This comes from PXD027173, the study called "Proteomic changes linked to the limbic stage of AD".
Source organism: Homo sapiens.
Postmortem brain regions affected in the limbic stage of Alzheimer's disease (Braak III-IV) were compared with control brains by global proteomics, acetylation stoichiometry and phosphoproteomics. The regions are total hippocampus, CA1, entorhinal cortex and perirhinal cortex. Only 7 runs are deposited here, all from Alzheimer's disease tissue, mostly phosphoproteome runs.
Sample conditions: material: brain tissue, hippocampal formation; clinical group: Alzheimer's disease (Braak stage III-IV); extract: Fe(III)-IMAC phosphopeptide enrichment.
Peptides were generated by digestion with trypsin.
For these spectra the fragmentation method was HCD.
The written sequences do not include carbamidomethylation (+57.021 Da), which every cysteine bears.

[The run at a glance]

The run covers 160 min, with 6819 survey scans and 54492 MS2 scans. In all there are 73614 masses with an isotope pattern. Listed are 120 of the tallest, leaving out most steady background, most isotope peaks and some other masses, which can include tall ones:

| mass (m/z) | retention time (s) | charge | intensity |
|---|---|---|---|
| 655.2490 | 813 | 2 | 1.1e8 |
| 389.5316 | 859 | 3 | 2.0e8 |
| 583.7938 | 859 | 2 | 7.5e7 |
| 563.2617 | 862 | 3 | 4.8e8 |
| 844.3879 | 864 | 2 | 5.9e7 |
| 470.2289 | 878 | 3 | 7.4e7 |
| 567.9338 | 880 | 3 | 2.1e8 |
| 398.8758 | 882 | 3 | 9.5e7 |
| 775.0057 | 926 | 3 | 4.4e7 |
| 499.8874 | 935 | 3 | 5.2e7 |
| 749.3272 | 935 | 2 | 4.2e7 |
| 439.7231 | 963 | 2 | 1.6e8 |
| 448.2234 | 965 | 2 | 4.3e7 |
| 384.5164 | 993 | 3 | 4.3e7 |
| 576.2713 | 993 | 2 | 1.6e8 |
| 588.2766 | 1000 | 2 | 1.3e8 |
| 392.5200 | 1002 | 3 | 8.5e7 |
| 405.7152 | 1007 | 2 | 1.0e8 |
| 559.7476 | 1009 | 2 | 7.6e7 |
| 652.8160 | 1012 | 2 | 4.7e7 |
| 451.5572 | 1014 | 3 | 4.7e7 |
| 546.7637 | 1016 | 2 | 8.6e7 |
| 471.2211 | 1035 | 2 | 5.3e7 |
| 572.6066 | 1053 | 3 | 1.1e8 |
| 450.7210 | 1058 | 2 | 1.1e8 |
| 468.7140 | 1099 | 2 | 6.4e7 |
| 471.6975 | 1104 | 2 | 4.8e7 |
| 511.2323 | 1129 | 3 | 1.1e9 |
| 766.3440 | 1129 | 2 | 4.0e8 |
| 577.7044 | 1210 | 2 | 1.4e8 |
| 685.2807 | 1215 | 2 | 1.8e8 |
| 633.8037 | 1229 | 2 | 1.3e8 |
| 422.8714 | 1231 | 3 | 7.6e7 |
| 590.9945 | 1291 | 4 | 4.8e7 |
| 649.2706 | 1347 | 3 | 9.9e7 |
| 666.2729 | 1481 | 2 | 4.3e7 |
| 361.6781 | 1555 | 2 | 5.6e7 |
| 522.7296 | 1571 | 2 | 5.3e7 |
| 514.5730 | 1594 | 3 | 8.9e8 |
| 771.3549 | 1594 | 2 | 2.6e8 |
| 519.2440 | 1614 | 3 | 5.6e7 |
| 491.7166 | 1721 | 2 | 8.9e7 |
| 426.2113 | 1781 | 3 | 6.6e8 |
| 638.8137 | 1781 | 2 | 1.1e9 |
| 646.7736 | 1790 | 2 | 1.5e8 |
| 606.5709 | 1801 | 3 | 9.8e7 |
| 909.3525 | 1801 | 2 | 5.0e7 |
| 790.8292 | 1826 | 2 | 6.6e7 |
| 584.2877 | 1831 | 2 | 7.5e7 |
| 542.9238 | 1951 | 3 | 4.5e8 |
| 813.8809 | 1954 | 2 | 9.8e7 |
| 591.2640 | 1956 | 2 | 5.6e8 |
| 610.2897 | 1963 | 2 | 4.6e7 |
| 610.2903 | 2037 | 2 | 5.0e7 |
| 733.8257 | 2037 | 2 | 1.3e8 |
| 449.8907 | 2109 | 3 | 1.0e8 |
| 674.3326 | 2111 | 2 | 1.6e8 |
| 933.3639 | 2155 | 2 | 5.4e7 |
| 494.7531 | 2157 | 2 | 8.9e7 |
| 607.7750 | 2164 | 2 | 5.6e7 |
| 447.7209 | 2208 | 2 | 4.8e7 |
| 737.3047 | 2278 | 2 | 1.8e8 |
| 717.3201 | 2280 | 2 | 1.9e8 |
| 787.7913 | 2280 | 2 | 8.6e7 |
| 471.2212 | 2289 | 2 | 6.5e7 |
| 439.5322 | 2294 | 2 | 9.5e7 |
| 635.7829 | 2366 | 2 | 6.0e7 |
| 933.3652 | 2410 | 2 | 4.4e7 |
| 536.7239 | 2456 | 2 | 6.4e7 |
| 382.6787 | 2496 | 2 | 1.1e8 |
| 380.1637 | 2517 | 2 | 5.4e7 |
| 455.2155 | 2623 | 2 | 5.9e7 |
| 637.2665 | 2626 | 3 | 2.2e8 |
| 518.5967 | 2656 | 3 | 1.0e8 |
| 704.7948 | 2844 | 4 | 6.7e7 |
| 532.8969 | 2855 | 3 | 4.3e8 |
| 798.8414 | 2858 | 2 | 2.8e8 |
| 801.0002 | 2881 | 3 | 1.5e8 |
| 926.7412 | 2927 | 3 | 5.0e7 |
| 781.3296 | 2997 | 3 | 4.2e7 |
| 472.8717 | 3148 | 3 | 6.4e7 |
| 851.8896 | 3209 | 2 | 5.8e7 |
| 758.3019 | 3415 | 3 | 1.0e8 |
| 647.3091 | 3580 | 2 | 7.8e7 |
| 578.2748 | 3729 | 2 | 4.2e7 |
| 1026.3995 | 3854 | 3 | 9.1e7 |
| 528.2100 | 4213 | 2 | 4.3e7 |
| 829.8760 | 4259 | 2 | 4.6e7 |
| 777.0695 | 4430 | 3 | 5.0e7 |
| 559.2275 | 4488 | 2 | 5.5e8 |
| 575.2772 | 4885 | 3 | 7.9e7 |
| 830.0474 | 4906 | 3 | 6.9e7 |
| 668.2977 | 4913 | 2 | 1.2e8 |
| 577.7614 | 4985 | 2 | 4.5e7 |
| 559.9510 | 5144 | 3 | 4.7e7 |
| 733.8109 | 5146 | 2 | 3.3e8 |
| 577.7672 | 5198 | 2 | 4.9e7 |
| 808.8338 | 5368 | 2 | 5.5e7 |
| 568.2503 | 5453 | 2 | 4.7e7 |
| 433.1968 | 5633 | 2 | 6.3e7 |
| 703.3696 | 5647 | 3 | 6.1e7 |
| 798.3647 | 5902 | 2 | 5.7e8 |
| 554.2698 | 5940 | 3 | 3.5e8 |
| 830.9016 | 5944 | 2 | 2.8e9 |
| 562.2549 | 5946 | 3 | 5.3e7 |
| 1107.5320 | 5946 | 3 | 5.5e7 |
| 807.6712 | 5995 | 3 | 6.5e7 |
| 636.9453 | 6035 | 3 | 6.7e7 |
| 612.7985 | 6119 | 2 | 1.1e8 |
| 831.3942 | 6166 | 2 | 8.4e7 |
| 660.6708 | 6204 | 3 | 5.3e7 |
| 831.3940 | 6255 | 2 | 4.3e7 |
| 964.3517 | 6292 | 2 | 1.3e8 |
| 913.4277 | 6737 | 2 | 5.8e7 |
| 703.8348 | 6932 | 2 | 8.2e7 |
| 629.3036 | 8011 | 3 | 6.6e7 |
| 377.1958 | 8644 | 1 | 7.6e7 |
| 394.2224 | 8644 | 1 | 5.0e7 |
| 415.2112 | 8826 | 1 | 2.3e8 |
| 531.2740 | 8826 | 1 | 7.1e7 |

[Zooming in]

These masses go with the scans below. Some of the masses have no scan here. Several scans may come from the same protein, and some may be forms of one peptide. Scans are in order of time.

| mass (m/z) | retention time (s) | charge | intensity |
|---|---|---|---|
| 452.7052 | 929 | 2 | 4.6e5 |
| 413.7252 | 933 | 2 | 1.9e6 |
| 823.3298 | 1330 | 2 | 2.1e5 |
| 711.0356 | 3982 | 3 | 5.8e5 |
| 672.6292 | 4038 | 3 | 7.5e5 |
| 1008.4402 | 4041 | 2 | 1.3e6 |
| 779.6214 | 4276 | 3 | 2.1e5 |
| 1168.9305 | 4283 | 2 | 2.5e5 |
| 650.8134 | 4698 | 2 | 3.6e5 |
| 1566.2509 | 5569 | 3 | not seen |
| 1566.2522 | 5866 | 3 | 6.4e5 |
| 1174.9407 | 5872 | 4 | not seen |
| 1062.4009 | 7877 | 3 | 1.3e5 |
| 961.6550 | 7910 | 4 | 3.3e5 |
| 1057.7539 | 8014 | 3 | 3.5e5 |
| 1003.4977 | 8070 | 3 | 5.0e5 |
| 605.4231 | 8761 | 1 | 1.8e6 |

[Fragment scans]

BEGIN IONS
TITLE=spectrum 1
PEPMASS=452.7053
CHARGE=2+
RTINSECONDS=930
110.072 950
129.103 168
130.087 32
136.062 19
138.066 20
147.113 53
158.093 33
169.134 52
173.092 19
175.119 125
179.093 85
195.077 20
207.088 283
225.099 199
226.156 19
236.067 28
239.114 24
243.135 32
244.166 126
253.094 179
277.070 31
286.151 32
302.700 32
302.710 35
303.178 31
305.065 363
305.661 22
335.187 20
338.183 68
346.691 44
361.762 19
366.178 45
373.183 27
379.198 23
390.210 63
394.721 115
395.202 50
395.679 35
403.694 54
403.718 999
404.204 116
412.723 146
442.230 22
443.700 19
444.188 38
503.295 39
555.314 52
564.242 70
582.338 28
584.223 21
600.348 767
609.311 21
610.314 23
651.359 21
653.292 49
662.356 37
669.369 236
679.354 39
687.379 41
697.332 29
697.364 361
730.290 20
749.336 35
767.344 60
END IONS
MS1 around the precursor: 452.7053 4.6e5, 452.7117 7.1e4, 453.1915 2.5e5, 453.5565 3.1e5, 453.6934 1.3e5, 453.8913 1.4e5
Potential peptides:
1. HS(ph)PLSQR (confidence 0.99)
From: TANK-binding kinase 1-binding protein 1 (TBKBP1, A7MCY6)
Assigned peaks: 110.07 -> immonium H | 158.09 -> y1-NH3 | 175.12 -> y1 | 207.09 -> b2-H3PO4 | 277.07 -> a2 | 286.15 -> y2-NH3 | 303.18 -> y2 | 305.07 -> b2 | 335.19 -> y6-H3PO4++ | 373.18 -> y3-NH3 | 390.21 -> y3 | 403.72 -> prec-H3PO4++ | 443.70 -> prec-H2O++ | 503.30 -> y4 | 582.34 -> y5-H2O | 584.22 -> b5-H2O | 600.35 -> y5 | 669.37 -> y6-H3PO4 | 730.29 -> b6 | 749.34 -> y6-H2O | 767.34 -> y6

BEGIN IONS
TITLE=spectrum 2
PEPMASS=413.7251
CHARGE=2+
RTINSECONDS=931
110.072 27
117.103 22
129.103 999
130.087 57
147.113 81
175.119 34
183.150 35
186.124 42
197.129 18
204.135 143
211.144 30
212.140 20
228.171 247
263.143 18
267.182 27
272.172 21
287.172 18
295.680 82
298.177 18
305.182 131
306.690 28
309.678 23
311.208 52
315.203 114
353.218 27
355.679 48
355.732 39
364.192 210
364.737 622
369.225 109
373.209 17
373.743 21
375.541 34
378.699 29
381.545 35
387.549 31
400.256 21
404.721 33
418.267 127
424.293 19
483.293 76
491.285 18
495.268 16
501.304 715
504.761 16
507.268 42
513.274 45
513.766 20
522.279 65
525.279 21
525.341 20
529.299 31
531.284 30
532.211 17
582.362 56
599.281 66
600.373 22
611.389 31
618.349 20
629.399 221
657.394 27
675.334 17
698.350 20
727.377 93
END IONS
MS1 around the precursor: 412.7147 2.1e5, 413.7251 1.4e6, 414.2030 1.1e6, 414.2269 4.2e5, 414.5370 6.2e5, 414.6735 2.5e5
Potential peptides:
1. VKT(ph)LTGK (confidence 0.99)
From: Ubiquitin-ribosomal protein eL40 fusion protein (UBA52, P62987) (or a close relative)
Assigned peaks: 129.10 -> y1-H2O | 130.09 -> y1-NH3 | 147.11 -> y1 | 186.12 -> y2-H2O | 204.14 -> y2 | 211.14 -> b2-NH3 | 228.17 -> b2 | 287.17 -> y3-H2O | 305.18 -> y3 | 311.21 -> b3-H3PO4 | 315.20 -> y6-H3PO4++ | 355.68 -> y6-NH3++ | 364.19 -> y6++ | 364.74 -> prec-H3PO4++ | 400.26 -> y4-H2O | 404.72 -> prec-H2O++ | 418.27 -> y4 | 424.29 -> b4-H3PO4 | 501.30 -> y5-H3PO4 | 525.34 -> b5-H3PO4 | 582.36 -> b6-H3PO4 | 599.28 -> y5 | 629.40 -> y6-H3PO4 | 727.38 -> y6

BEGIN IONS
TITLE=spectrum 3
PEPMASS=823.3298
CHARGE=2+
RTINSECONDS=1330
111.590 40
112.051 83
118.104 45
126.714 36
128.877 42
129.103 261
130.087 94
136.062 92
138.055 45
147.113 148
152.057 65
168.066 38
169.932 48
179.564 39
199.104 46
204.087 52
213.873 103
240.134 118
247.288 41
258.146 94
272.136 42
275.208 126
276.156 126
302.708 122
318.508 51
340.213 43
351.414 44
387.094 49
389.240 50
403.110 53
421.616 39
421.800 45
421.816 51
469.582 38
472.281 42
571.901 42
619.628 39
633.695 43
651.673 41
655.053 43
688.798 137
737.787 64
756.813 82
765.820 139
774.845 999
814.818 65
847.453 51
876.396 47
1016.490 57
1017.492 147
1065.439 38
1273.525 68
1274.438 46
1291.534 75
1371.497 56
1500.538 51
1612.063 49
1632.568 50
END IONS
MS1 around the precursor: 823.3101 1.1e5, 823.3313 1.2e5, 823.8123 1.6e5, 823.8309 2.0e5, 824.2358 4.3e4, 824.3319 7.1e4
Potential peptides:
1. KETES(ph)DQDDEIEK (confidence 0.55)
2. KET(ph)ESDQDDEIEK (confidence 0.30)
From: Ankyrin-3 (ANK3, Q12955)
Assigned peaks, taking the likeliest candidate: 129.10 -> y1-H2O | 130.09 -> y1-NH3 | 147.11 -> y1 | 240.13 -> b2-H2O | 258.15 -> b2 | 276.16 -> y2 | 389.24 -> y3 | 814.82 -> prec-NH3++ | 876.40 -> y7 | 1371.50 -> y11-NH3 | 1500.54 -> y12-NH3

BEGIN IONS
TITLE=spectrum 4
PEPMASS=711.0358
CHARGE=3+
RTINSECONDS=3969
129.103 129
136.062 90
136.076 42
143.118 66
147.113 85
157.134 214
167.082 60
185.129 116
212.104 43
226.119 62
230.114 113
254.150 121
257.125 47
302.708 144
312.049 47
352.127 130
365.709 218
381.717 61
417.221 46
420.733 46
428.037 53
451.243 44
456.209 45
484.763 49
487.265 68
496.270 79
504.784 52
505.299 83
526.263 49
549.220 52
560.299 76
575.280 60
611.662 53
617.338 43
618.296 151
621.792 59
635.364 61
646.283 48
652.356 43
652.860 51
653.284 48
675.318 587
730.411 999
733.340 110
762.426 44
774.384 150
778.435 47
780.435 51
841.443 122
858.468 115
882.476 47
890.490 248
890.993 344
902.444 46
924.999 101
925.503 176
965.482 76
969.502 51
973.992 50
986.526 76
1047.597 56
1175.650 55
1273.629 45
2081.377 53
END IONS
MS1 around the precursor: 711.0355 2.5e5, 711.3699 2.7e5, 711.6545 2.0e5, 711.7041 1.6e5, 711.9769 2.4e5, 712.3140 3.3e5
Potential peptides: no confident match

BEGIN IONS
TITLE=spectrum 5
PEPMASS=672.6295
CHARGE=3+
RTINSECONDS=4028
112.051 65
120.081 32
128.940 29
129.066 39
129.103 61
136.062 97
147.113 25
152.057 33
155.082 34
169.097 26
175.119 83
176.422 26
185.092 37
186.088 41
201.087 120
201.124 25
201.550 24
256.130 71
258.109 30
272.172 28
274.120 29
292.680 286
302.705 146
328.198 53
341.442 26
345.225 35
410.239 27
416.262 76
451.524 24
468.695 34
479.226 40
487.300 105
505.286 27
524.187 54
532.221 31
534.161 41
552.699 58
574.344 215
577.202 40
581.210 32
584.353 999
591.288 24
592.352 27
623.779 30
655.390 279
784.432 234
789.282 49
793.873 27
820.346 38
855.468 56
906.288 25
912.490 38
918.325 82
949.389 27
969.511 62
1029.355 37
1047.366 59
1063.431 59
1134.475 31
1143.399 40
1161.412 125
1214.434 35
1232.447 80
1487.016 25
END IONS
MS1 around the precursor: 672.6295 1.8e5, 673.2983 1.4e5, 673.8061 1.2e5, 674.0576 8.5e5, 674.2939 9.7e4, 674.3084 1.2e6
Potential peptides:
1. SPAPGS(ph)PDEEGGAEAPAAGIR (confidence 0.98)
From: Synemin (SYNM, O15061)
Assigned peaks: 129.07 -> internal-GA | 155.08 -> internal-PG | 169.10 -> internal-PA | 175.12 -> y1 | 185.09 -> b2 | 186.09 -> internal-GGA | 201.09 -> internal-AE | 256.13 -> b3 | 258.11 -> internal-GAE | 292.68 -> y6++ | 328.20 -> y7++ | 345.23 -> y3 | 410.24 -> internal-PAAGI | 416.26 -> y4 | 479.23 -> b6-H3PO4 | 487.30 -> y5 | 534.16 -> internal-PGS(ph)PD | 577.20 -> b6 | 584.35 -> y6 | 655.39 -> y7 | 784.43 -> y8 | 789.28 -> b8 | 820.35 -> b9-H3PO4 | 855.47 -> y9 | 912.49 -> y10 | 918.33 -> b9 | 949.39 -> b10-H3PO4 | 969.51 -> y11 | 1029.36 -> b10-H2O | 1047.37 -> b10 | 1063.43 -> b12-H3PO4 | 1134.48 -> b13-H3PO4 | 1143.40 -> b12-H2O | 1161.41 -> b12 | 1214.43 -> b13-H2O | 1232.45 -> b13

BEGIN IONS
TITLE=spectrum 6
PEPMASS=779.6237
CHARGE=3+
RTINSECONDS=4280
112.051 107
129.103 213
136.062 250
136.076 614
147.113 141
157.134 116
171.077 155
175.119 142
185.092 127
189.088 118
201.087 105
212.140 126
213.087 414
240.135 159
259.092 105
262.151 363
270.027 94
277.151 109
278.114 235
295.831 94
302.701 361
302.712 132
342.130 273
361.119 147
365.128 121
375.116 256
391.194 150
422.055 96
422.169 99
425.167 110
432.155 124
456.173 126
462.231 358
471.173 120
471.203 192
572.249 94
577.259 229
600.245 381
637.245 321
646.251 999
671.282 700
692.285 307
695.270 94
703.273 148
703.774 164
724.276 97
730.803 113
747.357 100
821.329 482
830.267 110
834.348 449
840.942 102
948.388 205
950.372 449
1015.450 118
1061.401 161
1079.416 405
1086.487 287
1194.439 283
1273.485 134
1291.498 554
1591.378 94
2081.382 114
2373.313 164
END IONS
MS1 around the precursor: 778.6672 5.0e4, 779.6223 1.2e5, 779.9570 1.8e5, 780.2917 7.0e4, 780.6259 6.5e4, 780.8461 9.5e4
Potential peptides:
1. AS(ph)VCAEAYNPDEEEDDAESR (confidence 0.99)
From: cAMP-dependent protein kinase type II-beta regulatory subunit (PRKAR2B, P31323)
Assigned peaks: 136.08 -> immonium Y | 175.12 -> y1 | 185.09 -> internal-PD-CO | 201.09 -> internal-AE | 213.09 -> internal-PD | 240.14 -> b3-H3PO4 | 259.09 -> internal-EE | 262.15 -> y2 | 278.11 -> internal-YN | 342.13 -> internal-PDE | 361.12 -> internal-CAE | 391.19 -> y3 | 432.16 -> internal-CAEA | 456.17 -> internal-NPDE | 462.23 -> y4 | 471.17 -> internal-PDEE | 471.20 -> b5-H3PO4 | 577.26 -> y5 | 600.25 -> b6-H3PO4 | 637.25 -> y11-H2O++ | 646.25 -> y11++ | 671.28 -> b7-H3PO4 | 692.29 -> y6 | 703.27 -> y12++ | 703.77 -> y12++ 13C | 821.33 -> y7 | 834.35 -> b8-H3PO4 | 948.39 -> b9-H3PO4 | 950.37 -> y8 | 1061.40 -> y9-H2O | 1079.42 -> y9 | 1194.44 -> y10 | 1273.49 -> y11-H2O | 1291.50 -> y11

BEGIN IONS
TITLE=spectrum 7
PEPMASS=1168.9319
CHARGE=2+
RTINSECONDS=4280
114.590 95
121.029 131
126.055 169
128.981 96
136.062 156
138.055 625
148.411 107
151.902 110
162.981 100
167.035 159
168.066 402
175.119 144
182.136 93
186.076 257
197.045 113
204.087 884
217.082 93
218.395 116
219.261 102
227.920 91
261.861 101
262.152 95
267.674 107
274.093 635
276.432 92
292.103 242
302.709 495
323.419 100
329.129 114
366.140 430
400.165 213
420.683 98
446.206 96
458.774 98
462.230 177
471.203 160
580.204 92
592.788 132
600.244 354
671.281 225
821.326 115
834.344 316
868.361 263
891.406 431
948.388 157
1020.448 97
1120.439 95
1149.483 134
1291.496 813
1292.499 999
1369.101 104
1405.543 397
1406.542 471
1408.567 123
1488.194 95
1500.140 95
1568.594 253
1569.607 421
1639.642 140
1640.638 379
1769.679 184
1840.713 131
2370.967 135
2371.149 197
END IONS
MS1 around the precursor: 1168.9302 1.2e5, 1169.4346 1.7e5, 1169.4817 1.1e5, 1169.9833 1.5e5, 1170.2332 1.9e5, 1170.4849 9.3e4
Same neutral mass as scan 6, in a different charge state and at about the same time. Recurring here: that scan's y1, y2, y4, y7 and y11.
Potential peptides:
1. AS(ph)VCAEAYNPDEEEDDAESR (confidence 0.99)
From: cAMP-dependent protein kinase type II-beta regulatory subunit (PRKAR2B, P31323)
Assigned peaks: 175.12 -> y1 | 262.15 -> y2 | 400.17 -> b4-H3PO4 | 446.21 -> internal-AYNP | 462.23 -> y4 | 471.20 -> b5-H3PO4 | 600.24 -> b6-H3PO4 | 671.28 -> b7-H3PO4 | 821.33 -> y7 | 834.34 -> b8-H3PO4 | 948.39 -> b9-H3PO4 | 1291.50 -> y11 | 1292.50 -> y11 13C | 1405.54 -> y12 | 1406.54 -> y12 13C | 1568.59 -> y13 | 1569.61 -> y13 13C | 1639.64 -> y14

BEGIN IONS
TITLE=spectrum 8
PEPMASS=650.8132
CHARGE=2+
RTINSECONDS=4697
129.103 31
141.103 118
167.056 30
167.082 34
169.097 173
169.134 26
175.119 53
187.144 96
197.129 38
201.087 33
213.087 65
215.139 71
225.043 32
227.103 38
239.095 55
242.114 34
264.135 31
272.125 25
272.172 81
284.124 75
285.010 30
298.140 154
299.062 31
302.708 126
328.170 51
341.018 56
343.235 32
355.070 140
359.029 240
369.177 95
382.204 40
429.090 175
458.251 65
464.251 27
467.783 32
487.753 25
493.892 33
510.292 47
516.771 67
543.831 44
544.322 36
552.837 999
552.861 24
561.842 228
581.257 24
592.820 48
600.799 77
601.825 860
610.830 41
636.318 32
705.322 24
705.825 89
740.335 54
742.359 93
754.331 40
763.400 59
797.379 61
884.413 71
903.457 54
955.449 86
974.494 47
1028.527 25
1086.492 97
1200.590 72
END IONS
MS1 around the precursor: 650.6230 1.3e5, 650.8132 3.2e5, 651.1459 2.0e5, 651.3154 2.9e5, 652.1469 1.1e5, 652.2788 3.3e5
Potential peptides:
1. ITMASSLSS(ph)PVK (confidence 0.55)
2. ITMASSLS(ph)SPVK (confidence 0.20)
3. ITMASS(ph)LSSPVK (confidence 0.10)
From: Ankyrin-3 (ANK3, Q12955)
Assigned peaks, taking the likeliest candidate: 129.10 -> y1-H2O | 187.14 -> a2 | 197.13 -> b2-H2O | 215.14 -> b2 | 328.17 -> b3-H2O | 343.24 -> y3 | 601.83 -> prec-H3PO4++ | 797.38 -> y7 | 884.41 -> y8 | 955.45 -> y9 | 1086.49 -> y10

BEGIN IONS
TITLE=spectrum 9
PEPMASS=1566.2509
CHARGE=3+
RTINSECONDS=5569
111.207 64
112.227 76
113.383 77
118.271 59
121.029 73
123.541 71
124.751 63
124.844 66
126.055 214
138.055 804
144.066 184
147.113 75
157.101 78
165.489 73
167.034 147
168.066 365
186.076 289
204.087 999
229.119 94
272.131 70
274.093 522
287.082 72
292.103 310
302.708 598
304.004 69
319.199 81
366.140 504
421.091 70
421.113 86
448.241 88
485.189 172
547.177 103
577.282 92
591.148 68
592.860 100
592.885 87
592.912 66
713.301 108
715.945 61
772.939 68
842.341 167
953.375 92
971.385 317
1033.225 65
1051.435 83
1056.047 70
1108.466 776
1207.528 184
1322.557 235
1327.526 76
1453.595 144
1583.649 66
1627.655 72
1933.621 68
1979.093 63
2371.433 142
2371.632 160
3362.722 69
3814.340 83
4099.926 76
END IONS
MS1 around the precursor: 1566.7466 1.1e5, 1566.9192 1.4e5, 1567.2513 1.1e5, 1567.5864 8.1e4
Potential peptides:
1. VEEEPEEEPEETAEDTT(ph)EDTEQDEDEEMDVGTDEEEETAK (confidence 0.30)
2. VEEEPEEEPEETAEDTTEDT(ph)EQDEDEEMDVGTDEEEETAK (confidence 0.30)
3. VEEEPEEEPEETAEDT(ph)TEDTEQDEDEEMDVGTDEEEETAK (confidence 0.25)
4. VEEEPEEEPEET(ph)AEDTTEDTEQDEDEEMDVGTDEEEETAK (confidence 0.05)
From: Endoplasmin (HSP90B1, P14625)
Assigned peaks, taking the likeliest candidate: 147.11 -> y1 | 229.12 -> b2 | 319.20 -> y3 | 448.24 -> y4 | 485.19 -> internal-EEEP | 577.28 -> y5 | 713.30 -> b6 | 842.34 -> b7 | 953.38 -> b8-H2O | 971.39 -> b8 | 1051.44 -> y9 | 1108.47 -> y10 | 1207.53 -> y11 | 1322.56 -> y12 | 1453.60 -> y13 | 1627.66 -> b14

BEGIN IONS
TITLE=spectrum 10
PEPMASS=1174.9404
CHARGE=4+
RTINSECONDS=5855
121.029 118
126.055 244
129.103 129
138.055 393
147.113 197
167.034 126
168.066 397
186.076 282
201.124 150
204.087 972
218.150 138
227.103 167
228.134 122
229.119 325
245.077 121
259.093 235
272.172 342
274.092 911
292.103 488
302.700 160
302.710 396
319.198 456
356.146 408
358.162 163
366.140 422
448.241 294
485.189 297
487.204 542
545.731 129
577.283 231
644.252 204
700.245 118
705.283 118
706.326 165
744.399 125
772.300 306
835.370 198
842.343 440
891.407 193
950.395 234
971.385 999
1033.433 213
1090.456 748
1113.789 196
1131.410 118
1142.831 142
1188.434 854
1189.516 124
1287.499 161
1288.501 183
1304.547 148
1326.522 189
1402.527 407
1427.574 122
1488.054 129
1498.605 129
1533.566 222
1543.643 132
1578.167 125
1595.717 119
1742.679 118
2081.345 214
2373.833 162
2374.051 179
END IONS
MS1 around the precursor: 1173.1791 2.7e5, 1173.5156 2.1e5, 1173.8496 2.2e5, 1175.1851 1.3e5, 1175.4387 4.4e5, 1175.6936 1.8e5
Potential peptides:
1. VEEEPEEEPEETAEDTTEDTEQDEDEEMDVGT(ph)DEEEETAK (confidence 0.99)
From: Endoplasmin (HSP90B1, P14625)
Assigned peaks: 129.10 -> y1-H2O | 147.11 -> y1 | 201.12 -> a2 | 218.15 -> y2 | 227.10 -> internal-EP | 229.12 -> b2 | 245.08 -> internal-ED | 259.09 -> internal-EE | 319.20 -> y3 | 356.15 -> internal-EEP | 358.16 -> b3 | 448.24 -> y4 | 485.19 -> internal-EEEP | 487.20 -> b4 | 545.73 -> y10-H3PO4++ | 577.28 -> y5 | 644.25 -> y11++ | 706.33 -> y6 | 835.37 -> y7 | 842.34 -> b7 | 950.40 -> y8 | 971.39 -> b8 | 1033.43 -> y9-H3PO4 | 1090.46 -> y10-H3PO4 | 1131.41 -> y9 | 1188.43 -> y10 | 1189.52 -> y11-H3PO4 | 1287.50 -> y11 | 1288.50 -> y11 13C | 1304.55 -> y12-H3PO4 | 1326.52 -> b11 | 1402.53 -> y12 | 1427.57 -> b12 | 1498.61 -> b13 | 1533.57 -> y13 | 1742.68 -> b15

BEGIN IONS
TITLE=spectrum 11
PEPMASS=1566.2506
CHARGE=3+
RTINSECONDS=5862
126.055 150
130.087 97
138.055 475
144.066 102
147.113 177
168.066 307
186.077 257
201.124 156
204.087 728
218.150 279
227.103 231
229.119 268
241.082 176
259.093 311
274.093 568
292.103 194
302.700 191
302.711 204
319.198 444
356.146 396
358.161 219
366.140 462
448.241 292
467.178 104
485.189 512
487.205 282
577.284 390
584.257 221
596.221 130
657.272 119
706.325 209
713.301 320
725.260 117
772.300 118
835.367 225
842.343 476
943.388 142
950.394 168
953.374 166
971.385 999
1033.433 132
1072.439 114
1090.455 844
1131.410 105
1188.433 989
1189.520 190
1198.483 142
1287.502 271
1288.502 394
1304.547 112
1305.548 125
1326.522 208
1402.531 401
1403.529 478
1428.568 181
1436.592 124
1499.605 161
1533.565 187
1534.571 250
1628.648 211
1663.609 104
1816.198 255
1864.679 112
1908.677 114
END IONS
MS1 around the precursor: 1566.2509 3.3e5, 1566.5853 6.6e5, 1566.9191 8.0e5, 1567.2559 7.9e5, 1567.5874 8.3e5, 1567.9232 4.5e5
Same neutral mass as scan 10, in a different charge state and at about the same time. Recurring here: scan 10's y6, y7, y8, y9, y10, y11, y12 and y13.
Potential peptides:
1. VEEEPEEEPEETAEDTTEDTEQDEDEEMDVGT(ph)DEEEETAK (confidence 0.99)
From: Endoplasmin (HSP90B1, P14625)
Assigned peaks: 130.09 -> y1-NH3 | 147.11 -> y1 | 201.12 -> a2 | 218.15 -> y2 | 227.10 -> internal-EP | 229.12 -> b2 | 241.08 -> internal-EE-H2O | 259.09 -> internal-EE | 319.20 -> y3 | 356.15 -> internal-EEP | 358.16 -> b3 | 448.24 -> y4 | 485.19 -> internal-EEEP | 487.21 -> b4 | 577.28 -> y5 | 584.26 -> b5 | 657.27 -> internal-PEETAE | 706.33 -> y6 | 713.30 -> b6 | 835.37 -> y7 | 842.34 -> b7 | 943.39 -> a8 | 950.39 -> y8 | 953.37 -> b8-H2O | 971.39 -> b8 | 1033.43 -> y9-H3PO4 | 1090.46 -> y10-H3PO4 | 1131.41 -> y9 | 1188.43 -> y10 | 1189.52 -> y11-H3PO4 | 1287.50 -> y11 | 1288.50 -> y11 13C | 1304.55 -> y12-H3PO4 | 1305.55 -> y12-H3PO4 13C | 1326.52 -> b11 | 1402.53 -> y12 | 1403.53 -> y12 13C | 1533.57 -> y13 | 1534.57 -> y13 13C

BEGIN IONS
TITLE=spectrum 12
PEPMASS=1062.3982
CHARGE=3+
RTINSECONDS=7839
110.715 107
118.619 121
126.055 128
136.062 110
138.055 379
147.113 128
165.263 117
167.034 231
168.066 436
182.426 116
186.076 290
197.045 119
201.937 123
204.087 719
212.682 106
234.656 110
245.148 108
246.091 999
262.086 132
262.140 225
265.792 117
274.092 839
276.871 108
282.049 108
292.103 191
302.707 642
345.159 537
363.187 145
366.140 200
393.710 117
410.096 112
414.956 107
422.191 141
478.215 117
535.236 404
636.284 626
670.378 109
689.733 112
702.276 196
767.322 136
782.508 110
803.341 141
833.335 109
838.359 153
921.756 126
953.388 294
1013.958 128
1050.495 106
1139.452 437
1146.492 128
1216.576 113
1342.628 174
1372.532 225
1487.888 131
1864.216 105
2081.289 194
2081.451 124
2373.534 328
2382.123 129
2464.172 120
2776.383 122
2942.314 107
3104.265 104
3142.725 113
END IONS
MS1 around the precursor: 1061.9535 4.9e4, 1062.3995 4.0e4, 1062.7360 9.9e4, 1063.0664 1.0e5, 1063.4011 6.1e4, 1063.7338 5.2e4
Potential peptides:
1. MNVPETMNEVLDM(ox)S(ph)DDEGEDAMTGDTDK (confidence 0.70)
2. MNVPETM(ox)NEVLDMS(ph)DDEGEDAMTGDTDK (confidence 0.10)
3. MNVPET(ph)MNEVLDM(ox)SDDEGEDAMTGDTDK (confidence 0.10)
From: a variant or close relative of Ankyrin-3 (ANK3, Q12955)
Assigned peaks, taking the likeliest candidate: 147.11 -> y1 | 246.09 -> b2 | 262.14 -> y2 | 345.16 -> b3 | 363.19 -> y3 | 478.22 -> y4 | 535.24 -> y5 | 636.28 -> y6 | 702.28 -> internal-PETMNE | 767.32 -> y7 | 803.34 -> b7 | 838.36 -> y8 | 953.39 -> y9 | 1139.45 -> y11

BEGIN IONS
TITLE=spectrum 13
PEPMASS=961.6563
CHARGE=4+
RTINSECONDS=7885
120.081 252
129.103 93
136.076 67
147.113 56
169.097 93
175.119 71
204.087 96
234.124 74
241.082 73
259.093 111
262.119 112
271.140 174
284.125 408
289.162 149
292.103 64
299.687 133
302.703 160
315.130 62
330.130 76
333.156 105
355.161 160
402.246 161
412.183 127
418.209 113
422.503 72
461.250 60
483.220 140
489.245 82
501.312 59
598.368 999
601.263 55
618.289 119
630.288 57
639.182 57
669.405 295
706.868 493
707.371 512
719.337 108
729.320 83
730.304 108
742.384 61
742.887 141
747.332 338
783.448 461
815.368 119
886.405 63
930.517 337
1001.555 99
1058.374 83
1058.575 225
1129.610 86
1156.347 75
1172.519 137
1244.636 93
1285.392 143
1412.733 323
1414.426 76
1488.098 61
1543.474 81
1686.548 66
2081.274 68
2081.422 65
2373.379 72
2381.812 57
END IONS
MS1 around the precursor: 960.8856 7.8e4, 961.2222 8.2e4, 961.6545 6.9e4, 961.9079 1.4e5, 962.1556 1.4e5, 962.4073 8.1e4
Potential peptides:
1. GVNFAEEPMQS(ph)DSEDGEEEEAAPADAGAFNAPVINR (confidence 0.55)
2. GVNFAEEPMQSDS(ph)EDGEEEEAAPADAGAFNAPVINR (confidence 0.45)
From: cAMP-dependent protein kinase type II-beta regulatory subunit (PRKAR2B, P31323)
Assigned peaks, taking the likeliest candidate: 120.08 -> immonium F | 129.10 -> a2 | 169.10 -> internal-AP | 175.12 -> y1 | 234.12 -> internal-NF-CO | 241.08 -> internal-EE-H2O | 259.09 -> internal-EE | 262.12 -> internal-NF | 271.14 -> b3 | 284.13 -> internal-PAD | 289.16 -> y2 | 299.69 -> y5++ | 315.13 -> internal-ADAG | 330.13 -> internal-AEE | 333.16 -> internal-NFA | 355.16 -> internal-APAD | 402.25 -> y3 | 412.18 -> internal-PADAG | 418.21 -> b4 | 461.25 -> a5 | 483.22 -> internal-PADAGA | 489.25 -> b5 | 501.31 -> y4 | 598.37 -> y5 | 601.26 -> b6-NH3 | 618.29 -> b6 | 639.18 -> internal-PMQS(ph)D | 669.41 -> y6 | 706.87 -> y14++ | 707.37 -> y14++ 13C | 719.34 -> a7 | 729.32 -> b7-H2O | 730.30 -> b7-NH3 | 742.38 -> y15++ | 747.33 -> b7 | 783.45 -> y7 | 930.52 -> y8 | 1001.56 -> y9 | 1058.58 -> y10 | 1129.61 -> y11 | 1244.64 -> y12 | 1412.73 -> y14

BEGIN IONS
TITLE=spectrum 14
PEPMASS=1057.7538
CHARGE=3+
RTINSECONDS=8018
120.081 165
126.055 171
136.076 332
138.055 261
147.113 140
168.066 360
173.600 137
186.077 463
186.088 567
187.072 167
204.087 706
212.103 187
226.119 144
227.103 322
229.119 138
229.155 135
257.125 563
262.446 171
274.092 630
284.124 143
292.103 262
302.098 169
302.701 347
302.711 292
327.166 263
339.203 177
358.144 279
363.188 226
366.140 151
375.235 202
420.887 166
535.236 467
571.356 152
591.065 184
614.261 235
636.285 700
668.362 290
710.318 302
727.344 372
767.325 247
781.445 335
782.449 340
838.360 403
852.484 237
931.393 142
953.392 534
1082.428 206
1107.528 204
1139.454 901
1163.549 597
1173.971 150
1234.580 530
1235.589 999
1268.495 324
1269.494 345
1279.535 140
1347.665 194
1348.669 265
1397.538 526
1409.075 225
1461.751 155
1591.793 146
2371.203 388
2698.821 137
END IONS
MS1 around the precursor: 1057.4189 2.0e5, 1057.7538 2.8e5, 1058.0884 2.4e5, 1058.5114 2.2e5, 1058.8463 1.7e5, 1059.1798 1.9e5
Potential peptides:
1. ANAPEMLSDGEYIS(ph)DVEEGEDAMTGDTDK at M+2 (confidence 0.70)
2. ANAPEMLS(ph)DGEYISDVEEGEDAMTGDTDK at M+2 (confidence 0.15)
3. ANAPEMLSDGEY(ph)ISDVEEGEDAMTGDTDK at M+2 (confidence 0.10)
From: Ankyrin-3 (ANK3, Q12955)
Assigned peaks, taking the likeliest candidate: 136.08 -> immonium Y | 147.11 -> y1 | 186.09 -> b2 | 257.13 -> b3 | 302.10 -> internal-DGE | 358.14 -> internal-PEM | 363.19 -> y3 | 535.24 -> y5 | 614.26 -> b6 | 636.29 -> y6 | 710.32 -> b7-NH3 | 727.34 -> b7 | 767.33 -> y7 | 838.36 -> y8 | 953.39 -> y9 | 1082.43 -> y10 | 1139.45 -> y11 | 1268.50 -> y12 | 1269.49 -> y23-H2O++ | 1397.54 -> y13

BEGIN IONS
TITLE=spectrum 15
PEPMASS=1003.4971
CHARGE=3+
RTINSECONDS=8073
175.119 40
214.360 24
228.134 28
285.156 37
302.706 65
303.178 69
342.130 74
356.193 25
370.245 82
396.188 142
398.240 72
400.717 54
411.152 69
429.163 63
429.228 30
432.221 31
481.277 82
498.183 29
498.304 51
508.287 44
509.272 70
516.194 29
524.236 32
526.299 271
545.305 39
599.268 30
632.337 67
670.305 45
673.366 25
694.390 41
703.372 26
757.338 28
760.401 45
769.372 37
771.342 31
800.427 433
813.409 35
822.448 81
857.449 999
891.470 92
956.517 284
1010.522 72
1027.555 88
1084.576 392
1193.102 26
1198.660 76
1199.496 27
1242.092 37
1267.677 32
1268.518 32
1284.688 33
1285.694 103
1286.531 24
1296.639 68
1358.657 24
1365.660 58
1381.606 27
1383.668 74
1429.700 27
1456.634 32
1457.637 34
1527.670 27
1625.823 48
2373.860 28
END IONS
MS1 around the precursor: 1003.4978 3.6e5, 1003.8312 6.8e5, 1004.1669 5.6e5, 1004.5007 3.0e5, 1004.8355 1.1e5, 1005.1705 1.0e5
Potential peptides:
1. GLGGLQPAQS(ph)PPLSPEDSLGAVGPASLEQR (confidence 0.99)
From: Reduced folate transporter (SLC19A1, P41440)
Assigned peaks: 175.12 -> y1 | 228.13 -> b3 | 285.16 -> b4 | 303.18 -> y2 | 342.13 -> internal-PED | 356.19 -> internal-GGLQ | 370.25 -> a5 | 398.24 -> b5 | 400.72 -> y7++ | 429.16 -> internal-SPED | 429.23 -> y8++ | 432.22 -> y3 | 498.30 -> a6 | 508.29 -> b6-H2O | 509.27 -> b6-NH3 | 526.30 -> b6 | 545.31 -> y4 | 599.27 -> internal-PEDSLG | 632.34 -> y5 | 694.39 -> b8 | 703.37 -> y6 | 800.43 -> y7 | 813.41 -> y16++ | 822.45 -> b9 | 857.45 -> y8 | 891.47 -> b10-H3PO4 | 956.52 -> y9 | 1010.52 -> y20++ | 1027.56 -> y10 | 1084.58 -> y11 | 1193.10 -> y24-H3PO4++ | 1198.66 -> b13-H3PO4 | 1242.09 -> y24++ | 1284.69 -> y13 | 1285.69 -> b14-H3PO4 | 1296.64 -> b13 | 1365.66 -> b14-H2O | 1383.67 -> b14 | 1625.82 -> y16

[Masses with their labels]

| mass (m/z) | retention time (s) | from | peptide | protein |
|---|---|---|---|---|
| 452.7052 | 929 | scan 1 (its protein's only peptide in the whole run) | HS(ph)PLSQR | TBKBP1 (rests on one peptide) |
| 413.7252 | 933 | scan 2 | VKT(ph)LTGK | UBA52 (or a close relative) |
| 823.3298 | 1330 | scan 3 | KETES(ph)DQDDEIEK (site uncertain) | ANK3 |
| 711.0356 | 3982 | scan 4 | unknown | - |
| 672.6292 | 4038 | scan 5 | SPAPGS(ph)PDEEGGAEAPAAGIR | SYNM |
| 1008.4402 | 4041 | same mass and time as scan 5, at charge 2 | SPAPGS(ph)PDEEGGAEAPAAGIR | SYNM |
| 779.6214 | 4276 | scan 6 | AS(ph)VCAEAYNPDEEEDDAESR | PRKAR2B |
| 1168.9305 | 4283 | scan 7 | AS(ph)VCAEAYNPDEEEDDAESR | PRKAR2B |
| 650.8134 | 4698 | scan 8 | ITMASSLSS(ph)PVK (site uncertain) | ANK3 |
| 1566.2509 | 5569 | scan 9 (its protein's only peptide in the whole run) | VEEEPEEEPEETAEDTT(ph)EDTEQDEDEEMDVGTDEEEETAK (site uncertain) | HSP90B1 (rests on one peptide) |
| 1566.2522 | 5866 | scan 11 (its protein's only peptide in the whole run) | VEEEPEEEPEETAEDTTEDTEQDEDEEMDVGT(ph)DEEEETAK | HSP90B1 (rests on one peptide) |
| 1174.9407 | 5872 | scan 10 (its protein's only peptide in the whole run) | VEEEPEEEPEETAEDTTEDTEQDEDEEMDVGT(ph)DEEEETAK | HSP90B1 (rests on one peptide) |
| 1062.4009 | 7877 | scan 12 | MNVPETMNEVLDM(ox)S(ph)DDEGEDAMTGDTDK (site uncertain) | a variant or close relative of ANK3 |
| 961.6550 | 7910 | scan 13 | GVNFAEEPMQS(ph)DSEDGEEEEAAPADAGAFNAPVINR (site uncertain) | PRKAR2B |
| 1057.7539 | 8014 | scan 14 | ANAPEMLSDGEYIS(ph)DVEEGEDAMTGDTDK at M+2 (site uncertain) | ANK3 |
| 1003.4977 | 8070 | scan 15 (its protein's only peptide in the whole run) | GLGGLQPAQS(ph)PPLSPEDSLGAVGPASLEQR | SLC19A1 (rests on one peptide) |
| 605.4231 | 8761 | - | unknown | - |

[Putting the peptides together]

- Scans 3, 8, 12 and 14: 4 peptides of Ankyrin-3 (ANK3, Q12955) or of its close relatives.
- Scans 6, 7 and 13: 2 peptides of cAMP-dependent protein kinase type II-beta regulatory subunit (PRKAR2B, P31323). These scans cover residues 73-108 and 113-132 of its 418 residues.